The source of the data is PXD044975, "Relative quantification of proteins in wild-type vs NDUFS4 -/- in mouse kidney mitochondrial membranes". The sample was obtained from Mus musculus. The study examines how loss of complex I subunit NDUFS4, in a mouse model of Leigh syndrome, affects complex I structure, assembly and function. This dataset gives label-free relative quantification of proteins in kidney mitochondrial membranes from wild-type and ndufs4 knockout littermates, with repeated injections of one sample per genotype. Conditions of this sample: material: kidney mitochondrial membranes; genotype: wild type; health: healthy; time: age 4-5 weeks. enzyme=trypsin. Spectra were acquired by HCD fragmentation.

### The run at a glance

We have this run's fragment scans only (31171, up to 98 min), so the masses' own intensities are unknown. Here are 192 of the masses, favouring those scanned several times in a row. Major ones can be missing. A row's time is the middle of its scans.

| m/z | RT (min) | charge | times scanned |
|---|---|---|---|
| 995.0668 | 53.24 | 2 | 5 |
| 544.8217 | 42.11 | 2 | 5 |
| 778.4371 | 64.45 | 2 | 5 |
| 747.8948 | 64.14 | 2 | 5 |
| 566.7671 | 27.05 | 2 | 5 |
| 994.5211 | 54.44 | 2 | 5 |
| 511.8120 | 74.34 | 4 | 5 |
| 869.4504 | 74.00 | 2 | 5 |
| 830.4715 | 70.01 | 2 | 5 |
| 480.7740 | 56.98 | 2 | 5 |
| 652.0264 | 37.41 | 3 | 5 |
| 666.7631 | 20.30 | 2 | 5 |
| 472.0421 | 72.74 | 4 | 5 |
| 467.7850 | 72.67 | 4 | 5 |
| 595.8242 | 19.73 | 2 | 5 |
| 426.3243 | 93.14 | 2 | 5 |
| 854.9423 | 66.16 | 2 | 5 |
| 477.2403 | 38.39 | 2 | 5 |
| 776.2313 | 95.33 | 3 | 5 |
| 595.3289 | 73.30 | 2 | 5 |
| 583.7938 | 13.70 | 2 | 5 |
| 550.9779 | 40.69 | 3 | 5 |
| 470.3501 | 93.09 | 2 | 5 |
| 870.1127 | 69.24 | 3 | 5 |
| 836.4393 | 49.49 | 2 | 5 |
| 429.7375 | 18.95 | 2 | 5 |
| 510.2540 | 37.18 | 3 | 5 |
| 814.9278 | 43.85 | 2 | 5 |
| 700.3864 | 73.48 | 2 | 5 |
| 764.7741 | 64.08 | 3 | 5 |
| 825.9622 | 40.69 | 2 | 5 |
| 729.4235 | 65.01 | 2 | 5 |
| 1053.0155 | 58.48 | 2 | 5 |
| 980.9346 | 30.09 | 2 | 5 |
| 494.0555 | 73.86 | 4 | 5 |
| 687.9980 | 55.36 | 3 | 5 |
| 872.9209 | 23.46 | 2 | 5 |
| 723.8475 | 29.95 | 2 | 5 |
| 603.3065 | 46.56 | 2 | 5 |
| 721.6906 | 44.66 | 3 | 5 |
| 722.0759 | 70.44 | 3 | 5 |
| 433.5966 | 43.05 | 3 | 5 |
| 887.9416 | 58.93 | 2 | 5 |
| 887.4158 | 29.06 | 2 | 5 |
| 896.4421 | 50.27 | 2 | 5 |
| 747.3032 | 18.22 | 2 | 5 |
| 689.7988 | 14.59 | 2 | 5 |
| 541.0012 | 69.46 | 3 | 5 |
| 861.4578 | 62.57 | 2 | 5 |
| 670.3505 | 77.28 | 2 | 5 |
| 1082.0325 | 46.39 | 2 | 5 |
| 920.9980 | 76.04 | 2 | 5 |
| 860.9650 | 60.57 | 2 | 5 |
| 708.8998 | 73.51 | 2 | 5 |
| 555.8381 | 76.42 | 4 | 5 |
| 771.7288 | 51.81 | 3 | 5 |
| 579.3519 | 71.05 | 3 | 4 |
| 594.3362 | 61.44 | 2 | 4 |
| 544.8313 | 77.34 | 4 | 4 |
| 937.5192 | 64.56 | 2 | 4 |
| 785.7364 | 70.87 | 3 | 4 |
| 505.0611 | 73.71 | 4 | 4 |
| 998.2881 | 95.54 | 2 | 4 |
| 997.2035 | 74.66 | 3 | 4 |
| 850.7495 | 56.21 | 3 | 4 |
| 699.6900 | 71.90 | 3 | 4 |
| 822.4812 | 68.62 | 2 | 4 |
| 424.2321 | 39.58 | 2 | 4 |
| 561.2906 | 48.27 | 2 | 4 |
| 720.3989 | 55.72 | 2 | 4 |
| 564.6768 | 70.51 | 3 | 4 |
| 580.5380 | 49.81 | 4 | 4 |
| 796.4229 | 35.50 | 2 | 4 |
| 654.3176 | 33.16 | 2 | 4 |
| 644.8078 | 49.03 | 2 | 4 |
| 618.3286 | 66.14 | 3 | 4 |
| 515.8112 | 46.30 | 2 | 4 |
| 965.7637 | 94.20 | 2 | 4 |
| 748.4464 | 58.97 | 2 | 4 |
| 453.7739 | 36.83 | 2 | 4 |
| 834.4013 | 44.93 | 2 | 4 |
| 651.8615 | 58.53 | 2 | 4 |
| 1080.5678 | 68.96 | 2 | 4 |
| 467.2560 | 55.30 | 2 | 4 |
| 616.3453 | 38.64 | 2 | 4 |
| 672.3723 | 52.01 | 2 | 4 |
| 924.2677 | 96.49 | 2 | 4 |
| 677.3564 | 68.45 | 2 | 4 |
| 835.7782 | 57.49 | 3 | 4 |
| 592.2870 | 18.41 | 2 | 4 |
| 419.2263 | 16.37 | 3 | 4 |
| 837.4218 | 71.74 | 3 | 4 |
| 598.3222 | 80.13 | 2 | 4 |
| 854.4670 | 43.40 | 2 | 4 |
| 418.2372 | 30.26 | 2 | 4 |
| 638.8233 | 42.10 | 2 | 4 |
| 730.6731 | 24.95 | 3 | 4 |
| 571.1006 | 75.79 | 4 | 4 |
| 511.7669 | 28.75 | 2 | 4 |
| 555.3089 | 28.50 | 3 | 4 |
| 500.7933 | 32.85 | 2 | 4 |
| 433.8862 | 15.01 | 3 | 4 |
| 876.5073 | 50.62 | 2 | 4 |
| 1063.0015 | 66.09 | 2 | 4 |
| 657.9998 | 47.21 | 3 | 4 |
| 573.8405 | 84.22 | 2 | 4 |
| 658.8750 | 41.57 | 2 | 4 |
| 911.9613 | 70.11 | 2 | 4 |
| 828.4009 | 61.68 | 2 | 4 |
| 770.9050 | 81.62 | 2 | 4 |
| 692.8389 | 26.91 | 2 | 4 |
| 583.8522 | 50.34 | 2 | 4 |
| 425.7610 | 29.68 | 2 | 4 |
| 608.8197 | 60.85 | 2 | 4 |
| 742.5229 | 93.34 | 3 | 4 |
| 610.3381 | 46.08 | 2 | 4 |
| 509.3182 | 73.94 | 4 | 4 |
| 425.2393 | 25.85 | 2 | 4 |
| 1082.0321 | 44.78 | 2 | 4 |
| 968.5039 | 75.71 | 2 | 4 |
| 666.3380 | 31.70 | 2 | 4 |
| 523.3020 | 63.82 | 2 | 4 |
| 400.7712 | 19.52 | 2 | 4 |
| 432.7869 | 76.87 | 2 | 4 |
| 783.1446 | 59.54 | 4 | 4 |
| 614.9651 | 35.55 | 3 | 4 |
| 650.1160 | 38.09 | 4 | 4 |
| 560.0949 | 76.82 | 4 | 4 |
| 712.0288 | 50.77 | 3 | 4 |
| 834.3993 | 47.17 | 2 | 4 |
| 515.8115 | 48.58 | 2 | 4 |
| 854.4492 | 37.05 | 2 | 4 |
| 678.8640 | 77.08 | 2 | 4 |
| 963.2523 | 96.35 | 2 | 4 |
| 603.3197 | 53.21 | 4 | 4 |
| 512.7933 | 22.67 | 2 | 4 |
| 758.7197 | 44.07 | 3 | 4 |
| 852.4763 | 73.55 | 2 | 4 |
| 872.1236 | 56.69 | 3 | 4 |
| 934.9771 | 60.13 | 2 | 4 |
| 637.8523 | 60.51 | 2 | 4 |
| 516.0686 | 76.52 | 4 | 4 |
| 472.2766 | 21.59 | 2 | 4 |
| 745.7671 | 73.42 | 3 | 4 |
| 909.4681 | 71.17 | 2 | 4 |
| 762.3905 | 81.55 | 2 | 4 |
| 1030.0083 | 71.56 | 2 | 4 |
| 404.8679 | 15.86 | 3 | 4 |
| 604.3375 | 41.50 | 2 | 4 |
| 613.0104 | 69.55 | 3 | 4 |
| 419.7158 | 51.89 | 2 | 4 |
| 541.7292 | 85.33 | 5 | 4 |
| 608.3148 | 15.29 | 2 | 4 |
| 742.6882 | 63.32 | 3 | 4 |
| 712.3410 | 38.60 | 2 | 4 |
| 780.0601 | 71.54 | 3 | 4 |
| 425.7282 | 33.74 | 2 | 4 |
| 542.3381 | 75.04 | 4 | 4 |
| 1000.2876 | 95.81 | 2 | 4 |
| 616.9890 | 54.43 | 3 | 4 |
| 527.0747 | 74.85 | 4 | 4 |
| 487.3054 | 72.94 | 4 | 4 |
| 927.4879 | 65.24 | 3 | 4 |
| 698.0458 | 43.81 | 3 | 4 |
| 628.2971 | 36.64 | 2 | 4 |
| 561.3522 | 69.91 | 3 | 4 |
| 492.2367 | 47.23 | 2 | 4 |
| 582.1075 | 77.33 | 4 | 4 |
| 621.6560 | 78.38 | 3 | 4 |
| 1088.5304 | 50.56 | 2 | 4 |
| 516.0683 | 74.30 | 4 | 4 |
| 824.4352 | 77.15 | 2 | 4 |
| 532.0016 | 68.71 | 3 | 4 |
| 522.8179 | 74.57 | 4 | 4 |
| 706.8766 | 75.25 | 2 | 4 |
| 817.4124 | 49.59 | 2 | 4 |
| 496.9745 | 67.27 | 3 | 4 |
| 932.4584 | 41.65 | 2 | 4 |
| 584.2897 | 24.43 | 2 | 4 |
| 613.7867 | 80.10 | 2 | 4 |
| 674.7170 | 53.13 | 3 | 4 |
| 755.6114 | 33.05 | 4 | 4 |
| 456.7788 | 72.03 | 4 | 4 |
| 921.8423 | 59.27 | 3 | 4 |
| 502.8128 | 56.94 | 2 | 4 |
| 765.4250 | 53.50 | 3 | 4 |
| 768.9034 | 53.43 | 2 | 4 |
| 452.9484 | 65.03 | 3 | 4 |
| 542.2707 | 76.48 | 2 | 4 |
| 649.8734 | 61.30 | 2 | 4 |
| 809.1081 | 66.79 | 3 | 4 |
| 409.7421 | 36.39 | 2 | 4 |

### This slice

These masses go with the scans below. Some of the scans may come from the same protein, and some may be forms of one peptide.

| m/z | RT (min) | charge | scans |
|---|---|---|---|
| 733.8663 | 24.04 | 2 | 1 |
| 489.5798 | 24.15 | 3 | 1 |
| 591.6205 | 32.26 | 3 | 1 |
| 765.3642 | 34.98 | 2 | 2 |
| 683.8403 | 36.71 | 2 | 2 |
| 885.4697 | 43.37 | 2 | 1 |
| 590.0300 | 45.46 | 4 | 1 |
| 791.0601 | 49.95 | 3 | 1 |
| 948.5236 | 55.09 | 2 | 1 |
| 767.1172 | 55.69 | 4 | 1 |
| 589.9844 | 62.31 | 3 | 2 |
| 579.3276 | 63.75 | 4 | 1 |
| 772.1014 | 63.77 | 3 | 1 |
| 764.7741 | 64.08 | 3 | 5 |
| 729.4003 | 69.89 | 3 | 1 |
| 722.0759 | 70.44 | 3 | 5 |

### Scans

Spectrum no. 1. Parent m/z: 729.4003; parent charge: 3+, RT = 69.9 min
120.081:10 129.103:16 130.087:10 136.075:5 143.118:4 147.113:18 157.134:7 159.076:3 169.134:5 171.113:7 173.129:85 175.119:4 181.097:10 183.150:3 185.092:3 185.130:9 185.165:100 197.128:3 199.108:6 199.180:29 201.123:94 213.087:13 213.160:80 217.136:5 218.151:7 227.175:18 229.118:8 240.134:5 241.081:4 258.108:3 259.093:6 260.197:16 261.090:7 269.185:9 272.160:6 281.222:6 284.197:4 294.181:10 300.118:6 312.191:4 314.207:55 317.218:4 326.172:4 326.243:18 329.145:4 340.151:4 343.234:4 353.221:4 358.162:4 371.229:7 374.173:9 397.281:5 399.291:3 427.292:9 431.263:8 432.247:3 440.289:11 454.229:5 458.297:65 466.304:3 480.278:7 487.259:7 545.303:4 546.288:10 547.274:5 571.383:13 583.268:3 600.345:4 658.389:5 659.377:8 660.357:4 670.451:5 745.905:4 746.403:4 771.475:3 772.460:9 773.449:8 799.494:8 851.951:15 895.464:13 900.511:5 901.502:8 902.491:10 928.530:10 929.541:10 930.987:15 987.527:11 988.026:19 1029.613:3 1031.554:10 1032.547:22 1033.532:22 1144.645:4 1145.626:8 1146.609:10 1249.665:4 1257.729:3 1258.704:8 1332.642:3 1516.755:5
Suggested sequence: VLLASPDLQEAVEEVLPTLK, carrying a sodium ion in place of a proton (+21.982 Da) at an undetermined site
P(correct): 0.90
Alternatives: n/a
Source protein: Long-chain fatty acid transport protein 2 (Slc27a2, O35488)
Assigned peaks:
y1-H2O: 129.103
y1-NH3: 130.087
y1: 147.113
a2: 185.165
b2: 213.160
y2: 260.197
internal LAS: 272.160
internal LPT-H2O: 294.181
internal SPD: 300.118
internal LPT: 312.191
internal PDL: 326.172
b3: 326.243
internal VEE-H2O: 340.151
y3-H2O: 343.234
internal VEE: 358.162
b4: 397.281
y4-H2O: 440.289
internal PDLQ: 454.229
y4: 458.297
b5-H2O: 466.304
y5: 571.383
y6: 670.451
y13²⁺: 745.905
y13²⁺ M+1: 746.403
y7: 799.494
y15²⁺: 851.951
y16²⁺: 895.464
y8: 928.530
y8 M+1: 929.541
y17²⁺: 930.987
y18²⁺: 987.527
y18²⁺ M+1: 988.026
y11: 1249.665
b14: 1516.755

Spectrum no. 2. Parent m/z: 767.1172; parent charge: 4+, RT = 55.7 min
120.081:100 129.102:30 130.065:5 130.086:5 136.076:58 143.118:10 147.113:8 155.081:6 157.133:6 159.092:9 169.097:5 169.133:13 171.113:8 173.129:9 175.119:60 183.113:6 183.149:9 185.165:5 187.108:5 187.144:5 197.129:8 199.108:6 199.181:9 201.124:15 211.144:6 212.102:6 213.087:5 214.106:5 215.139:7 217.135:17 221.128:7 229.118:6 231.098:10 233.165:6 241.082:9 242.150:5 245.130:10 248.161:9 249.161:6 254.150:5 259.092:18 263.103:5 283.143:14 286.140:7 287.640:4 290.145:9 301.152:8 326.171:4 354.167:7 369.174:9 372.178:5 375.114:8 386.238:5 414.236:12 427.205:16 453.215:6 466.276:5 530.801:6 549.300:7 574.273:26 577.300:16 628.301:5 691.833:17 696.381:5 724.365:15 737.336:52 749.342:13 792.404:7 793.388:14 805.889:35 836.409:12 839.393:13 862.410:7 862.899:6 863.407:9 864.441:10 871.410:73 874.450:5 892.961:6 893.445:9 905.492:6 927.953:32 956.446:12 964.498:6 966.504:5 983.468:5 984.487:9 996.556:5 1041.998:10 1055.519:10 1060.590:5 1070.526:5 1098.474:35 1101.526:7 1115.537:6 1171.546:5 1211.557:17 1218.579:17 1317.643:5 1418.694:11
Suggested sequence: KGDIYFN(deam)SGDLLMIDRENFVYFHDR
P(correct): 0.99
Alternatives: n/a
Source protein: Long-chain fatty acid transport protein 2 (Slc27a2, O35488)
Assigned peaks:
Imm-F: 120.081
Imm-Y: 136.076
b2-NH3: 169.097
y1: 175.119
b4-NH3²⁺: 199.108
internal DI-CO: 201.124
y3²⁺: 214.106
internal LM-CO: 217.135
internal DI: 229.118
internal LM: 245.130
internal FN(deam): 263.103
b3-H2O: 283.143
internal GDI: 286.140
y4²⁺: 287.640
y2: 290.145
b3: 301.152
y5²⁺: 369.174
internal N(deam)SGD: 375.114
a4: 386.238
b4: 414.236
y3: 427.205
a5: 549.300
y4: 574.273
b5: 577.300
y10²⁺: 691.833
b6: 724.365
y5: 737.336
y11²⁺: 749.342
y12²⁺: 805.889
y6: 836.409
b7: 839.393
y13-H2O²⁺: 862.410
y13-NH3²⁺: 862.899
y13-NH3²⁺ M+1: 863.407
y13²⁺: 871.410
y14²⁺: 927.953
y7: 983.468
y15²⁺: 984.487
b18²⁺: 1041.998
y17²⁺: 1070.526
b10: 1098.474
b19²⁺: 1115.537
y19²⁺: 1171.546
b11: 1211.557

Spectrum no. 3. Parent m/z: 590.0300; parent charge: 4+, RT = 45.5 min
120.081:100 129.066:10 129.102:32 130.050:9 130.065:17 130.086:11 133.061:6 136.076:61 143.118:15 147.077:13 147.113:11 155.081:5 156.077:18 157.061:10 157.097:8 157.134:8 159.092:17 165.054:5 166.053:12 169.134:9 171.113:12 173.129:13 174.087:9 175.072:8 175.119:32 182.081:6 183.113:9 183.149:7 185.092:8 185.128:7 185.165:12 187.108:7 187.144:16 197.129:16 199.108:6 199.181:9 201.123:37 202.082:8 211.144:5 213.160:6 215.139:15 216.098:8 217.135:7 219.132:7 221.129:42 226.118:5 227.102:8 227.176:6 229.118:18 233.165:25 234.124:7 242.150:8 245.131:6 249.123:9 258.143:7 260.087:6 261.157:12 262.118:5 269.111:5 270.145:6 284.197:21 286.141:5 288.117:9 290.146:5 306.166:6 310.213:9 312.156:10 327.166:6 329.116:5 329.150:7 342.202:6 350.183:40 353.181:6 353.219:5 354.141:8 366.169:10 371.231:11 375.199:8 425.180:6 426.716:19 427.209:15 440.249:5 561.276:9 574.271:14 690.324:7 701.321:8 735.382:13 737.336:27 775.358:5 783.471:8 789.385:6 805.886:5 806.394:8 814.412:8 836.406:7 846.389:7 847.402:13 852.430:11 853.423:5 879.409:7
Relative to scan 2, this peptide measures about 708.35 Da lighter. Shared peaks include that scan's y1, y2, y3, y4, y5, y6 and y12²⁺.
Suggested sequence: NSGDLLM(ox)IDRENFVYFHDR
P(correct): 0.98
Alternatives: n/a
Source protein: Long-chain fatty acid transport protein 2 (Slc27a2, O35488)
Assigned peaks:
Imm-F: 120.081
Imm-Y: 136.076
a2: 174.087
y1: 175.119
b2: 202.082
internal SGD: 260.087
internal GDL: 286.141
y2: 290.146
internal DLL: 342.202
y3: 427.209
y4: 574.271
y5: 737.336
y12²⁺: 805.886
y12²⁺ M+1: 806.394
y6: 836.406
y13²⁺: 879.409

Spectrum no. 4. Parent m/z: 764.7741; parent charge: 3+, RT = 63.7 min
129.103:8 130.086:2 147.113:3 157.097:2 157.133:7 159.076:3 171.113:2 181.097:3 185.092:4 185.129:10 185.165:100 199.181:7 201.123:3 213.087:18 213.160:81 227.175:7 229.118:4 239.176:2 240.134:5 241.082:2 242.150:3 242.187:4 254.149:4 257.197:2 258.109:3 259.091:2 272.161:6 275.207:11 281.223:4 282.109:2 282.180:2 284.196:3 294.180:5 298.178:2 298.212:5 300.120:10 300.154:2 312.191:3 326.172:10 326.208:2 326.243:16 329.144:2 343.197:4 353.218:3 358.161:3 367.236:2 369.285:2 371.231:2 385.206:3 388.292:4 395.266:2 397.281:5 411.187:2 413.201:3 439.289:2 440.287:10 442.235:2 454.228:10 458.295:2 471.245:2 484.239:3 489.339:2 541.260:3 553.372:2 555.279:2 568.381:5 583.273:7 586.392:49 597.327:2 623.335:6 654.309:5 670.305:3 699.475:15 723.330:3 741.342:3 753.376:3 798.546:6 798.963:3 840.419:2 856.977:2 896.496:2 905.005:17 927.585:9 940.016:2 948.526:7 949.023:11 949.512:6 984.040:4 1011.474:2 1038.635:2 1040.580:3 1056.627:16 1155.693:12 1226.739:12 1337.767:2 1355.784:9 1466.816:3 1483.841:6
Relative to scan 1, the neutral mass is about 106.12 Da heavier. The peaks in common include scan 1's b2, b3, b4 and y1. Moved by the same mass, divided by the ion's charge: scan 1's y11 to 1355.784 (y12 here), y13²⁺ to 798.963 (y14²⁺ here), y15²⁺ to 905.005 (y16²⁺ here), y16²⁺ to 948.526 (y17²⁺ here), y17²⁺ to 984.040 (y18²⁺ here).
Suggested sequence: VLLASPDLQEAVEEVLPTLKK
P(correct): 0.99
Alternatives: n/a
Source protein: Long-chain fatty acid transport protein 2 (Slc27a2, O35488)
Assigned peaks:
y1-H2O: 129.103
y1-NH3: 130.086
y1: 147.113
internal SP-CO: 157.097
internal LA-CO: 157.133
internal AS: 159.076
internal AV: 171.113
internal SP: 185.092
internal LA: 185.129
a2: 185.165
internal LL-CO: 199.181
internal DL-CO: 201.123
internal PD: 213.087
b2: 213.160
internal LL: 227.175
internal DL: 229.118
internal EE-H2O: 241.082
internal LQ: 242.150
internal LK: 242.187
internal LAS-H2O: 254.149
y2-H2O: 257.197
internal QE: 258.109
internal EE: 259.091
internal LAS: 272.161
y2: 275.207
internal SPD-H2O: 282.109
internal LPT-H2O: 294.180
internal LLA: 298.212
internal SPD: 300.120
internal EAV: 300.154
internal LPT: 312.191
internal PDL: 326.172
b3: 326.243
internal QEA: 329.144
internal VEE: 358.161
a4: 369.285
y3: 388.292
b4: 397.281
internal SPDL: 413.201
internal PTLK: 440.287
internal PDLQ: 454.228
internal EEVL: 471.245
y4: 489.339
y5-H2O: 568.381
internal PDLQE: 583.273
y5: 586.392
internal PDLQEA: 654.309
y6: 699.475
y7: 798.546
y14²⁺: 798.963
y16-NH3²⁺: 896.496
y16²⁺: 905.005
y8: 927.585
y17-NH3²⁺: 940.016
y17²⁺: 948.526
y17²⁺ M+1: 949.023
y18²⁺: 984.040
y19²⁺: 1040.580
y9: 1056.627
y10: 1155.693
y11: 1226.739
y12-H2O: 1337.767
y12: 1355.784
y13-NH3: 1466.816
y13: 1483.841

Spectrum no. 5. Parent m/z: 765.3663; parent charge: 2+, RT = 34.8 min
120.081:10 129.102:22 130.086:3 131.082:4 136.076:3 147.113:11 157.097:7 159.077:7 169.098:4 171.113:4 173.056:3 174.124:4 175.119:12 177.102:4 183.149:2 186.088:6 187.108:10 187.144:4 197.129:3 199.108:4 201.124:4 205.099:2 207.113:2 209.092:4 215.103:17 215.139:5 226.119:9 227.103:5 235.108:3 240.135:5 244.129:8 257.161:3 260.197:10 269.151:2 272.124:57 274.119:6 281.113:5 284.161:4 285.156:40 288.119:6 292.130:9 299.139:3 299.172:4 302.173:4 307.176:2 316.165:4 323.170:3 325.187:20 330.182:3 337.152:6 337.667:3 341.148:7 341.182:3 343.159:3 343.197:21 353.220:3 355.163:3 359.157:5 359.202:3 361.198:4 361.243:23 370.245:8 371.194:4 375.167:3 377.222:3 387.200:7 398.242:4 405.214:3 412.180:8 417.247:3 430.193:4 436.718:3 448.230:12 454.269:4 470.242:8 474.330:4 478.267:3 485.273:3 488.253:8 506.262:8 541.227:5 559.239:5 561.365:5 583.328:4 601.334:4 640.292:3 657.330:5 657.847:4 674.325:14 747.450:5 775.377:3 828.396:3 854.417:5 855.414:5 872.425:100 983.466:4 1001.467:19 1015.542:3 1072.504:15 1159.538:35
Suggested sequence: VDGVSAEPTPESWR
P(correct): 0.99
Alternatives: n/a
Source protein: Long-chain fatty acid transport protein 2 (Slc27a2, O35488)
Assigned peaks:
internal GV-CO: 129.102
internal SA-CO: 131.082
internal GV: 157.097
internal SA: 159.077
internal PT-CO: 171.113
internal DG: 173.056
y1: 175.119
a2: 187.108
internal PT: 199.108
internal EP-H2O: 209.092
b2: 215.103
internal EP: 227.103
a3: 244.129
b3: 272.124
internal SW: 274.119
internal SAE: 288.119
a4: 343.197
internal DGVS: 359.157
y2: 361.198
b4: 371.194
y7²⁺: 436.718
y3: 448.230
b7-H2O: 640.292
y5: 674.325
y6: 775.377
y7-H2O: 854.417
y7-H2O M+1: 855.414
y7: 872.425
y8-H2O: 983.466
y8: 1001.467
y9: 1072.504
y10: 1159.538

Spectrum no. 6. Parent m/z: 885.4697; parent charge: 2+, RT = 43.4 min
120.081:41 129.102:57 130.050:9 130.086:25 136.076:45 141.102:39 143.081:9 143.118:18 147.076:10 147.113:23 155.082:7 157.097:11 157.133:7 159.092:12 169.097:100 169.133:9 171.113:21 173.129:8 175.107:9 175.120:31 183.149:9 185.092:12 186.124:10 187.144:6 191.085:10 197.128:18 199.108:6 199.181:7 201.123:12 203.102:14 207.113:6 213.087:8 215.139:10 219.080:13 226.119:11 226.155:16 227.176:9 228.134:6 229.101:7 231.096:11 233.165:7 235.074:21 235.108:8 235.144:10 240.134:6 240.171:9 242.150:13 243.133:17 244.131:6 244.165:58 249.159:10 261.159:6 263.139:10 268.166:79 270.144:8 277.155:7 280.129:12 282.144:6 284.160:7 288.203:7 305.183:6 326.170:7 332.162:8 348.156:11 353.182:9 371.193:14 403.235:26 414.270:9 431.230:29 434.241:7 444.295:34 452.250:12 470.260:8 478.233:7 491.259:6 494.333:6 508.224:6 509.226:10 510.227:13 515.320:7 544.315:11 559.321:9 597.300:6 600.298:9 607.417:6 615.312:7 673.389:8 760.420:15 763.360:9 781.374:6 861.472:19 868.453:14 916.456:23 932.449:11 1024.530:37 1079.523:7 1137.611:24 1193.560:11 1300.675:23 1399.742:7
Suggested sequence: TTPAVYIYTSGTTGLPK
P(correct): 0.99
Alternatives: n/a
Source protein: Long-chain fatty acid transport protein 2 (Slc27a2, O35488)
Assigned peaks:
y1-H2O: 129.102
y1-NH3: 130.086
Imm-Y: 136.076
y1: 147.113
a2: 175.107
b2-H2O: 185.092
b2: 203.102
y2-H2O: 226.155
y2: 244.165
internal PAV: 268.166
internal TPA: 270.144
b3-H2O: 282.144
b4-H2O: 353.182
b4: 371.193
y4: 414.270
internal PAVY: 431.230
b5-H2O: 452.250
b5: 470.260
y5: 515.320
internal PAVYI: 544.315
b6-H2O: 615.312
y7: 673.389
y8: 760.420
y9: 861.472
y10: 1024.530
y11: 1137.611
y12: 1300.675
y13: 1399.742

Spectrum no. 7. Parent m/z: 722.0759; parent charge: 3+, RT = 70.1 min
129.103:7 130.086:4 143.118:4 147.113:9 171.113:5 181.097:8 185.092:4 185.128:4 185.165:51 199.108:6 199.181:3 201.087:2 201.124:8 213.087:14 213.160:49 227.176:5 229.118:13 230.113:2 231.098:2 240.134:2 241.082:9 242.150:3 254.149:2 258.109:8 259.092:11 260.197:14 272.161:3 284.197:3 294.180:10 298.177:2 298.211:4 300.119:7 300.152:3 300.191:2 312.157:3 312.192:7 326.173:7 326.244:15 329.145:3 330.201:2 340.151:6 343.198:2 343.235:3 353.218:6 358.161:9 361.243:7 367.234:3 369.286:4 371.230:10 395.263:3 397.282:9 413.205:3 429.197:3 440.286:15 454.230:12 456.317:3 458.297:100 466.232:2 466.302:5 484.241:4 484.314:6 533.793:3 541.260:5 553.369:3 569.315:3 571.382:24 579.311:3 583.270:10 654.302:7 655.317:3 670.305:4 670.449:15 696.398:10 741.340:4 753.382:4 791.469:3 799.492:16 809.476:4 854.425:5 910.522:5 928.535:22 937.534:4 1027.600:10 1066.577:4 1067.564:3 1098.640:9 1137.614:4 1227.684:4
Compared with scan 1, the neutral mass is about 21.97 Da lighter. Recurring here: scan 1's b4, y1, y2, y4, y5, y6, y7 and y8. Moved by the same mass: that scan's y11 to 1227.684.
Suggested sequence: VLLASPDLQEAVEEVLPTLK
P(correct): 0.99
Alternatives: n/a
Source protein: Long-chain fatty acid transport protein 2 (Slc27a2, O35488)
Assigned peaks:
y1-H2O: 129.103
y1-NH3: 130.086
internal AV-CO: 143.118
y1: 147.113
internal AV: 171.113
internal PT-H2O: 181.097
internal SP: 185.092
internal LA: 185.128
a2: 185.165
internal PT: 199.108
internal LL-CO: 199.181
internal EA: 201.087
internal DL-CO: 201.124
internal PD: 213.087
b2: 213.160
internal LL: 227.176
internal DL: 229.118
internal QE-CO: 230.113
internal EE-CO: 231.098
internal EE-H2O: 241.082
internal LQ: 242.150
internal LAS-H2O: 254.149
internal QE: 258.109
internal EE: 259.092
y2: 260.197
internal LAS: 272.161
internal LPT-H2O: 294.180
internal LLA: 298.211
internal SPD: 300.119
internal LPT: 312.192
internal PDL: 326.173
b3: 326.244
internal QEA: 329.145
internal VEE-H2O: 340.151
y3-H2O: 343.235
internal VEE: 358.161
y3: 361.243
a4: 369.286
b4: 397.282
internal SPDL: 413.205
internal EAVE: 429.197
y4-H2O: 440.286
internal PDLQ: 454.230
a5: 456.317
y4: 458.297
b5-H2O: 466.302
b5: 484.314
y5-H2O: 553.369
y5: 571.382
internal PDLQE: 583.270
y6: 670.449
b7: 696.398
b8-H2O: 791.469
y7: 799.492
b8: 809.476
y8-H2O: 910.522
y8: 928.535
b9: 937.534
y9: 1027.600
b10: 1066.577
y10: 1098.640
b11: 1137.614
y11: 1227.684

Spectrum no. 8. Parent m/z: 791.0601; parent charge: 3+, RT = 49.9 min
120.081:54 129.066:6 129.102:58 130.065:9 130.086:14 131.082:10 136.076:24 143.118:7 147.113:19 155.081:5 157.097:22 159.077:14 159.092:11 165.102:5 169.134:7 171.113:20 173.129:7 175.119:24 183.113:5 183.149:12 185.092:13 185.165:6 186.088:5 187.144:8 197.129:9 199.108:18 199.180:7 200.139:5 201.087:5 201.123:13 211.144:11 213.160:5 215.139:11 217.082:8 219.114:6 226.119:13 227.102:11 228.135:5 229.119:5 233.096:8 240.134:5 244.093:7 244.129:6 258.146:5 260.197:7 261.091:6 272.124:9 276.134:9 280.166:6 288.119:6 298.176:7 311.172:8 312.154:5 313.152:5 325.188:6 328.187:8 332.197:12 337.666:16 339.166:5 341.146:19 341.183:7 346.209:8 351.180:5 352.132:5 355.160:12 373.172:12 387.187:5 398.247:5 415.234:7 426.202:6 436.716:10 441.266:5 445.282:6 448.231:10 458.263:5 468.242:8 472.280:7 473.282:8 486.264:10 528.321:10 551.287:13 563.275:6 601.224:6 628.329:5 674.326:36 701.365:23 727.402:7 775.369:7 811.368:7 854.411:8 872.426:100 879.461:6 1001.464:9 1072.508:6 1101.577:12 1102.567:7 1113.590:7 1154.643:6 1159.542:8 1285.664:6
Compared with scan 5, this peptide measures about 841.44 Da heavier. Shared peaks include that scan's y3, y5, y6, y7, y7²⁺, y8, y9 and y10. Moved by the same mass: scan 5's b3 to 1113.590 (b11 here).
Suggested sequence: GVDTILDKVDGVSAEPTPESWR
P(correct): 0.90
Alternatives: n/a
Source protein: Long-chain fatty acid transport protein 2 (Slc27a2, O35488)
Assigned peaks:
a2: 129.102
b2: 157.097
Imm-W: 159.092
y1: 175.119
internal VSA-H2O: 240.134
a3: 244.129
internal VSA: 258.146
b3: 272.124
internal SAE: 288.119
y5²⁺: 337.666
b4-H2O: 355.160
b4: 373.172
internal VSAE: 387.187
y7²⁺: 436.716
y3: 448.231
b5-H2O: 468.242
y5: 674.326
y6: 775.369
y7-H2O: 854.411
y7: 872.426
y8: 1001.464
y9: 1072.508
b11: 1113.590
y10: 1159.542

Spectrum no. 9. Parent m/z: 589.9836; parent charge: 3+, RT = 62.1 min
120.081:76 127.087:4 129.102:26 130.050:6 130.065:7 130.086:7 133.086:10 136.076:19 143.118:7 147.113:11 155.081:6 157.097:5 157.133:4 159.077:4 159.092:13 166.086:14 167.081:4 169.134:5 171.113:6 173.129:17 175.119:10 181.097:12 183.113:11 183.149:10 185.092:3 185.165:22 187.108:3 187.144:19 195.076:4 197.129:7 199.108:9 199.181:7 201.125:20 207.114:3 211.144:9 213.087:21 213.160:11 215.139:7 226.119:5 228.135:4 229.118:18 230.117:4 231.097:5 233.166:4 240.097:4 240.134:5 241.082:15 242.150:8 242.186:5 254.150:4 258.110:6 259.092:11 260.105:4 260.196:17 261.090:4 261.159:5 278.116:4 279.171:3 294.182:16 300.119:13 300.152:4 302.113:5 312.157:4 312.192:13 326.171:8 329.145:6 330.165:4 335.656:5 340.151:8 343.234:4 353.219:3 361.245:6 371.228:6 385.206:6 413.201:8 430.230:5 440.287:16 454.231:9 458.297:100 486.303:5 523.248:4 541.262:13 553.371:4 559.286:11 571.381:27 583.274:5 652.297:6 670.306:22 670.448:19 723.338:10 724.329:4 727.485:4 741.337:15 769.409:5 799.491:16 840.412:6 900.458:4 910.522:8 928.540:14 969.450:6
Against scan 7, the neutral mass is about 396.28 Da lighter. The peaks in common include scan 7's y1, y2, y3, y4, y5, y6, y7 and y8. Moved by the same mass: that scan's b7 to 300.119 (b3 here), b8 to 413.201 (b4 here), b9 to 541.262 (b5 here), b10 to 670.306 (b6 here), b11 to 741.337 (b7 here).
Suggested sequence: SPDLQEAVEEVLPTLK
P(correct): 0.99
Alternatives: n/a
Source protein: Long-chain fatty acid transport protein 2 (Slc27a2, O35488)
Assigned peaks:
y1-H2O: 129.102
y1-NH3: 130.086
y1: 147.113
a2: 157.097
b2-H2O: 167.081
b2: 185.092
y2-H2O: 242.186
y2: 260.196
internal LPT-H2O: 294.182
b3: 300.119
internal LPT: 312.192
internal PDL: 326.171
internal QEA: 329.145
y3-H2O: 343.234
y3: 361.245
a4: 385.206
b4: 413.201
y4-H2O: 440.287
internal PDLQ: 454.231
y4: 458.297
b5-H2O: 523.248
b5: 541.262
y5-H2O: 553.371
y5: 571.381
internal PDLQE: 583.274
b6-H2O: 652.297
b6: 670.306
y6: 670.448
b7-H2O: 723.338
b7: 741.337
y7: 799.491
b8: 840.412
y8-H2O: 910.522
y8: 928.540
b9: 969.450

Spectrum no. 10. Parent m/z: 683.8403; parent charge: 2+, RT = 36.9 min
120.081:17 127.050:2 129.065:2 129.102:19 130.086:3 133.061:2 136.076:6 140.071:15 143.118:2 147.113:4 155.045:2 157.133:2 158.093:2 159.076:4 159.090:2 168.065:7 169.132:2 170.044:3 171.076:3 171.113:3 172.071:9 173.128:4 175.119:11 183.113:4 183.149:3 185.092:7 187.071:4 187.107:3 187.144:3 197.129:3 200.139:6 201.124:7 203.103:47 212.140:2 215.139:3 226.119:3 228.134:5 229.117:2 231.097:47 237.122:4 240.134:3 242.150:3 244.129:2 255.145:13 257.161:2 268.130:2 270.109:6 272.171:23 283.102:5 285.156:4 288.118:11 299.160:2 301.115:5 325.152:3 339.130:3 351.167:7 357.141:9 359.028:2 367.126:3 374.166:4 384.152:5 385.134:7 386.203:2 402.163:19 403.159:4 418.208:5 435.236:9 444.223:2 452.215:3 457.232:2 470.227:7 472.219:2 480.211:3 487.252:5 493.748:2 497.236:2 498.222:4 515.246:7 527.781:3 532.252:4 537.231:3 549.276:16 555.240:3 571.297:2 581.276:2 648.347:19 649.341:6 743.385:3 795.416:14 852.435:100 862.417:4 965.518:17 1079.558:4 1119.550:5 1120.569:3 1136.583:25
Suggested sequence: TEGNIGFVNYPR
P(correct): 0.99
Alternatives: n/a
Source protein: Long-chain fatty acid transport protein 2 (Slc27a2, O35488)
Assigned peaks:
Imm-F: 120.081
Imm-Y: 136.076
internal IG-CO: 143.118
y1-NH3: 158.093
internal EG-CO: 159.076
internal IG: 171.113
internal GN: 172.071
y1: 175.119
internal EG: 187.071
internal NI-CO: 200.139
a2: 203.103
internal NI: 228.134
b2: 231.097
y2-NH3: 255.145
b3-H2O: 270.109
y2: 272.171
internal EGN-H2O: 283.102
internal GNI: 285.156
b3: 288.118
internal EGN: 301.115
a4: 374.166
b4-H2O: 384.152
b4-NH3: 385.134
b4: 402.163
y3-NH3: 418.208
y3: 435.236
a5: 487.252
b5-H2O: 497.236
b5-NH3: 498.222
b5: 515.246
y4-NH3: 532.252
y4: 549.276
b6-NH3: 555.240
y5: 648.347
y6: 795.416
y7: 852.435
y8: 965.518
y9: 1079.558
y10-NH3: 1119.550
y10: 1136.583

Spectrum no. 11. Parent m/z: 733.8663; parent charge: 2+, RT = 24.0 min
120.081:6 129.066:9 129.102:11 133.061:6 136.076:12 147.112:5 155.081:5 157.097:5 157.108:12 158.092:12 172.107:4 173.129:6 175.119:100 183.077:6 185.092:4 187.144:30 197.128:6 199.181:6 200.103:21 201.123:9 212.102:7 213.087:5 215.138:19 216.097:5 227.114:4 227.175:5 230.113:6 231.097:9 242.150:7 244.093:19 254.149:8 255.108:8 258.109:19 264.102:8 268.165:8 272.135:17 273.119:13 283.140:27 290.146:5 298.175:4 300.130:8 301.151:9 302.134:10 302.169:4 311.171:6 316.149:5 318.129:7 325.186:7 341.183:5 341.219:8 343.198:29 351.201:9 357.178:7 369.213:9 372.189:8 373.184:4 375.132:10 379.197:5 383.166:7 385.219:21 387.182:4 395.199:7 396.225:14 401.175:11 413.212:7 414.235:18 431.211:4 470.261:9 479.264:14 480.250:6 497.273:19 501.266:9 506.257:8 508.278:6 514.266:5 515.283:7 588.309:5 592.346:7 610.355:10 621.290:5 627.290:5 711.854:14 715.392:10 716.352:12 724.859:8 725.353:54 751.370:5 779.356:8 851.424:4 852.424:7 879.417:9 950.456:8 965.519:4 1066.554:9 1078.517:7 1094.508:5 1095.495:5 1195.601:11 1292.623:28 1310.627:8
Suggested sequence: RDETLTYAQVDR
P(correct): 0.99
Alternatives: n/a
Source protein: Long-chain fatty acid transport protein 2 (Slc27a2, O35488)
Assigned peaks:
Imm-Y: 136.076
y1-H2O: 157.108
y1-NH3: 158.092
y1: 175.119
b2-NH3: 255.108
b2: 272.135
y2-NH3: 273.119
y2: 290.146
y3-NH3: 372.189
a3: 373.184
b3-H2O: 383.166
b3: 401.175
b7-H2O²⁺: 431.211
y5: 588.309
b6: 716.352
parent-H2O²⁺: 724.859
parent-NH3²⁺: 725.353
y6: 751.370
a7: 851.424
y7: 852.424
b7: 879.417
b8: 950.456
y8: 965.519
y9: 1066.554
b9: 1078.517
y10: 1195.601
b11: 1292.623
y11: 1310.627

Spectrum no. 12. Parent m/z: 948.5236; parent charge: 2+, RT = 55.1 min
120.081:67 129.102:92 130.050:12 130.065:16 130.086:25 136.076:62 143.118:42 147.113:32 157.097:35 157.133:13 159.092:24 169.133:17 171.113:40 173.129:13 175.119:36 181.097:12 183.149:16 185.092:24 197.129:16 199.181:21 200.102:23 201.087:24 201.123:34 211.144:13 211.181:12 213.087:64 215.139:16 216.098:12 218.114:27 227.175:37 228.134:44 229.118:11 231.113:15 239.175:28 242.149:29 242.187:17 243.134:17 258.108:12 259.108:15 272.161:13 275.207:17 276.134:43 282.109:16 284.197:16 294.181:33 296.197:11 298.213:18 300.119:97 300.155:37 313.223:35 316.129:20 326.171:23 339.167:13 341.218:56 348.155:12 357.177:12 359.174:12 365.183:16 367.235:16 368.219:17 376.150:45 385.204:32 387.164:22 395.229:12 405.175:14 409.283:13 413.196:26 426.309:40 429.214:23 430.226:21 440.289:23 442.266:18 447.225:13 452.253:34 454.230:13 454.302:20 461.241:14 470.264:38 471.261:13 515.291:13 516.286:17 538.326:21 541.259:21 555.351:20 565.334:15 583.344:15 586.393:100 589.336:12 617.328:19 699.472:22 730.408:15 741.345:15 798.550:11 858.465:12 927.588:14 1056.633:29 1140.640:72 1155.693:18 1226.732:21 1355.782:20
Against scan 9, this peptide measures about 128.10 Da heavier. Shared peaks include that scan's b2, b3, b4, b5, b7 and y1. Moved by the same mass: scan 9's y4 to 586.393 (y5 here), y5 to 699.472 (y6 here), y6 to 798.550 (y7 here), y7 to 927.588 (y8 here), y8 to 1056.633 (y9 here).
Suggested sequence: SPDLQEAVEEVLPTLKK
P(correct): 0.99
Alternatives: n/a
Source protein: Long-chain fatty acid transport protein 2 (Slc27a2, O35488)
Assigned peaks:
y1-H2O: 129.102
y1-NH3: 130.086
y1: 147.113
a2: 157.097
b2: 185.092
y2: 275.207
b3-H2O: 282.109
b3: 300.119
internal EAV: 300.155
internal PDL: 326.171
internal DLQ: 357.177
b4: 413.196
internal PTLK: 440.289
internal PDLQ: 454.230
b5: 541.259
y5: 586.393
y6: 699.472
b7: 741.345
y7: 798.550
y8: 927.588
y9: 1056.633
y10: 1155.693
y11: 1226.732
y12: 1355.782

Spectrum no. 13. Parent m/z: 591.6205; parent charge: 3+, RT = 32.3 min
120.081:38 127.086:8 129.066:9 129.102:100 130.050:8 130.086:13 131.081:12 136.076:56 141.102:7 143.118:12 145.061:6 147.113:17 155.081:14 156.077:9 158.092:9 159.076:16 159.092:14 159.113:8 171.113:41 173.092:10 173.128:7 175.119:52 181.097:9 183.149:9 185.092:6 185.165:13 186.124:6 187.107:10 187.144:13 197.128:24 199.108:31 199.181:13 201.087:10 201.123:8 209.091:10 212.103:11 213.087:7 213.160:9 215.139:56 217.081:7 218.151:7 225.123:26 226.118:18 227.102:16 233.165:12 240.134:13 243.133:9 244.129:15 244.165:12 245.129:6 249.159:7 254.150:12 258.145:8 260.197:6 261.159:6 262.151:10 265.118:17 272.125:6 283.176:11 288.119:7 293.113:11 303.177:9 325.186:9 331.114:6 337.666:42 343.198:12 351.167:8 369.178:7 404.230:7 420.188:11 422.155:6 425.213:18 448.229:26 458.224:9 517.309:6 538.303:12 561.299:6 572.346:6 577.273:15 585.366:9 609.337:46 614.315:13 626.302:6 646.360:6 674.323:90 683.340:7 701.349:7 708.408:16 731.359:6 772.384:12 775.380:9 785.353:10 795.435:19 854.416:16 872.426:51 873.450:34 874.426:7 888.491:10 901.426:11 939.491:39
Compared with scan 5, this peptide measures about 243.12 Da heavier. Shared peaks include scan 5's y1, y3, y5, y6 and y7. Shifted by that mass: that scan's b2 to 458.224 (b4 here), b4 to 614.315 (b6 here).
Suggested sequence: DKVDGVSAEPTPESWR
P(correct): 0.99
Alternatives: n/a
Source protein: Long-chain fatty acid transport protein 2 (Slc27a2, O35488)
Assigned peaks:
y1-NH3: 158.092
Imm-W: 159.092
y1: 175.119
b2-H2O: 226.118
b2-NH3: 227.102
internal VSA-H2O: 240.134
b2: 244.129
internal VSA: 258.145
internal VDG: 272.125
internal SAE: 288.119
b3-H2O: 325.186
y5²⁺: 337.666
b3: 343.198
y3: 448.229
b4: 458.224
y4: 577.273
b6: 614.315
y5: 674.323
b7-H2O: 683.340
b7: 701.349
b8: 772.384
y6: 775.380
y7-H2O: 854.416
y7: 872.426
b9: 901.426

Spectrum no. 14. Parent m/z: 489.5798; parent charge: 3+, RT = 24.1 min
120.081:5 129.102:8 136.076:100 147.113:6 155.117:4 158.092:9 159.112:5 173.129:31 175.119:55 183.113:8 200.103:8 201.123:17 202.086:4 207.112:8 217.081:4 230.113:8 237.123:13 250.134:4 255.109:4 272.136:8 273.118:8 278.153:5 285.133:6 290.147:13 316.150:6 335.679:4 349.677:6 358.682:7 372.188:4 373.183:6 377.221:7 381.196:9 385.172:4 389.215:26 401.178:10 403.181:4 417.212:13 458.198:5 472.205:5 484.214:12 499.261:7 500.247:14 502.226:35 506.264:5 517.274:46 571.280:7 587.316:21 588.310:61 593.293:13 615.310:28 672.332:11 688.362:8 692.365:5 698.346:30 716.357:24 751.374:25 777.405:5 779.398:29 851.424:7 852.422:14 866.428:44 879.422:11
Same neutral mass as scan 11, at another charge and at about the same time. Shared peaks include that scan's b3, b6, b7, y1, y2, y5, y6 and y7.
Suggested sequence: RDETLTYAQVDR
P(correct): 0.99
Alternatives: n/a
Source protein: Long-chain fatty acid transport protein 2 (Slc27a2, O35488)
Assigned peaks:
Imm-Y: 136.076
y1-NH3: 158.092
y1: 175.119
internal AQ: 200.103
y4-H2O²⁺: 250.134
b2-NH3: 255.109
b2: 272.136
y2-NH3: 273.118
y2: 290.147
b6-H2O²⁺: 349.677
b6²⁺: 358.682
y3-NH3: 372.188
a3: 373.183
y3: 389.215
b3: 401.178
b4-H2O: 484.214
y4-H2O: 499.261
y4-NH3: 500.247
b4: 502.226
y4: 517.274
y5-NH3: 571.280
a5: 587.316
y5: 588.310
b5: 615.310
a6: 688.362
b6-H2O: 698.346
b6: 716.357
y6: 751.374
a7: 851.424
y7: 852.422
b7: 879.422

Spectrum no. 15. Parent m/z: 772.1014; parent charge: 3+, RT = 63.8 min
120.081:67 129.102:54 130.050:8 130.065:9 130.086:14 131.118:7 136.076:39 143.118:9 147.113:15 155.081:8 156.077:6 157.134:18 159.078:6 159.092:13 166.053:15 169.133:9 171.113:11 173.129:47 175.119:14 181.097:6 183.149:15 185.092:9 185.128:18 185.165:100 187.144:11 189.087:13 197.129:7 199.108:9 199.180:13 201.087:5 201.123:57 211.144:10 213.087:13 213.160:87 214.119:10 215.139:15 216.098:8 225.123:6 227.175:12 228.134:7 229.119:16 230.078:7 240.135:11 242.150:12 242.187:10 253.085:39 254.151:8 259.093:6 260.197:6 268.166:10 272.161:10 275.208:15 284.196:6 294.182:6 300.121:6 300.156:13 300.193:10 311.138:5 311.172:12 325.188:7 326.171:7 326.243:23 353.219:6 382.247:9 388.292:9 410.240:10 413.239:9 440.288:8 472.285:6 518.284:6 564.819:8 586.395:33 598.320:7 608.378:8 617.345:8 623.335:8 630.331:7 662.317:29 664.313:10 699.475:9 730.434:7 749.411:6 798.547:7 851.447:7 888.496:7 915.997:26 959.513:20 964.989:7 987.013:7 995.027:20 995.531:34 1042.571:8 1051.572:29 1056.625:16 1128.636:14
Compared with scan 4, this peptide measures about 21.98 Da heavier. Shared peaks include that scan's b3, y1, y2, y3, y5, y6, y7 and y9. Moved by the same mass, divided by the ion's charge: that scan's y16²⁺ to 915.997, y18²⁺ to 995.027, y19²⁺ to 1051.572.
Suggested sequence: VLLASPDLQEAVEEVLPTLKK and a sodium ion in place of a proton (+21.982 Da), position not fixed by the fragments
P(correct): 0.90
Alternatives: n/a
Source protein: Long-chain fatty acid transport protein 2 (Slc27a2, O35488)
Assigned peaks:
y1-H2O: 129.102
y1-NH3: 130.086
y1: 147.113
a2: 185.165
b2: 213.160
internal LAS-H2O: 254.151
internal LAS: 272.161
y2: 275.208
internal EAV: 300.156
b3: 326.243
y3: 388.292
internal PTLK: 440.288
y5: 586.395
y6: 699.475
y7: 798.547
y16²⁺: 915.997
b9: 959.513
y18²⁺: 995.027
y18²⁺ M+1: 995.531
y19-H2O²⁺: 1042.571
y19²⁺: 1051.572
y9: 1056.625

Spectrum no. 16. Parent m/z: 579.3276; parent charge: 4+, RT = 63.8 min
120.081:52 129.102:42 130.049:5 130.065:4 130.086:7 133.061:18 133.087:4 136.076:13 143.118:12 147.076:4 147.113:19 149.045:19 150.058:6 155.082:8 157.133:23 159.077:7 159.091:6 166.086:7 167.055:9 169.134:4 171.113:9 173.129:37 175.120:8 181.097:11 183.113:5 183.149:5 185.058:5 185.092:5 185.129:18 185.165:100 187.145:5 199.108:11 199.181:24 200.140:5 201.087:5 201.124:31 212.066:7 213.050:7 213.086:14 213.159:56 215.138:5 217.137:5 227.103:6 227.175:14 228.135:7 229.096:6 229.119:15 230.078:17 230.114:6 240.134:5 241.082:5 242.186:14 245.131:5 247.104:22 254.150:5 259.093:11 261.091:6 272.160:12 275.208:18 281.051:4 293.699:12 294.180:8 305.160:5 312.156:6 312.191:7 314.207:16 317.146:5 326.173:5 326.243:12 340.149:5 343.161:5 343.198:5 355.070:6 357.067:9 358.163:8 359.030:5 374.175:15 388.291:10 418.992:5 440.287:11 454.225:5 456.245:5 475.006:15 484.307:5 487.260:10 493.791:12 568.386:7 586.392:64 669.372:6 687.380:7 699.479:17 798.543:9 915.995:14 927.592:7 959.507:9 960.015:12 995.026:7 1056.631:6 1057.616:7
Same neutral mass as scan 15, in a different charge state and at about the same time. The peaks in common include that scan's y2, y3, y5, y6, y7, y9, y16²⁺ and y18²⁺.
Suggested sequence: VLLASPDLQEAVEEVLPTLKK with a sodium ion in place of a proton (+21.982 Da); the site is not settled
P(correct): 0.90
Alternatives: n/a
Source protein: Long-chain fatty acid transport protein 2 (Slc27a2, O35488)
Assigned peaks:
y1-H2O: 129.102
y1-NH3: 130.086
y1: 147.113
a2: 185.165
b2: 213.159
internal LAS-H2O: 254.150
internal LAS: 272.160
y2: 275.208
y5²⁺: 293.699
internal LPT-H2O: 294.180
internal LPT: 312.191
b3: 326.243
internal VEE-H2O: 340.149
internal VEE: 358.163
y3: 388.291
internal PTLK: 440.287
b5: 484.307
y5-H2O: 568.386
y5: 586.392
y6: 699.479
y7: 798.543
y16²⁺: 915.995
y8: 927.592
b9: 959.507
y18²⁺: 995.026
y9: 1056.631

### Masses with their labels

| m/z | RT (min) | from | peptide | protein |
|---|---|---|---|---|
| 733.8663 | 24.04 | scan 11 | RDETLTYAQVDR | Slc27a2 |
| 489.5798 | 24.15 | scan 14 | RDETLTYAQVDR | Slc27a2 |
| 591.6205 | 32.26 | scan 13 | DKVDGVSAEPTPESWR | Slc27a2 |
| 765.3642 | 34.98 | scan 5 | VDGVSAEPTPESWR | Slc27a2 |
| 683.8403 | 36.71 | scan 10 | TEGNIGFVNYPR | Slc27a2 |
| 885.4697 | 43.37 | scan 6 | TTPAVYIYTSGTTGLPK | Slc27a2 |
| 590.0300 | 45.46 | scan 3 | NSGDLLM(ox)IDRENFVYFHDR | Slc27a2 |
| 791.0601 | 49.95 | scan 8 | GVDTILDKVDGVSAEPTPESWR | Slc27a2 |
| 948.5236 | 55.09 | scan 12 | SPDLQEAVEEVLPTLKK | Slc27a2 |
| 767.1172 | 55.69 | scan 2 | KGDIYFN(deam)SGDLLMIDRENFVYFHDR | Slc27a2 |
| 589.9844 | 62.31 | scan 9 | SPDLQEAVEEVLPTLK | Slc27a2 |
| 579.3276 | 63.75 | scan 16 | VLLASPDLQEAVEEVLPTLKK and a sodium ion in place of a proton (+21.982 Da), position not fixed by the fragments | Slc27a2 |
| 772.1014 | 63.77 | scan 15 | VLLASPDLQEAVEEVLPTLKK with a sodium ion in place of a proton (+21.982 Da) (unlocalised) | Slc27a2 |
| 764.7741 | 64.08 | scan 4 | VLLASPDLQEAVEEVLPTLKK | Slc27a2 |
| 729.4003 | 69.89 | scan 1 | VLLASPDLQEAVEEVLPTLK with a sodium ion in place of a proton (+21.982 Da); the site is not settled | Slc27a2 |
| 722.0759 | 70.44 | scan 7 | VLLASPDLQEAVEEVLPTLK | Slc27a2 |

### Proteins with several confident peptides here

- Scans 1, 2, 3, 4, 5, 6, 7, 8, 9, 10, 11, 12, 13, 14, 15 and 16: 12 peptides of Long-chain fatty acid transport protein 2 (Slc27a2, O35488). These scans cover residues 75-86, 154-174, 190-211, 217-233, 365-376 and 456-480 of its 620 residues.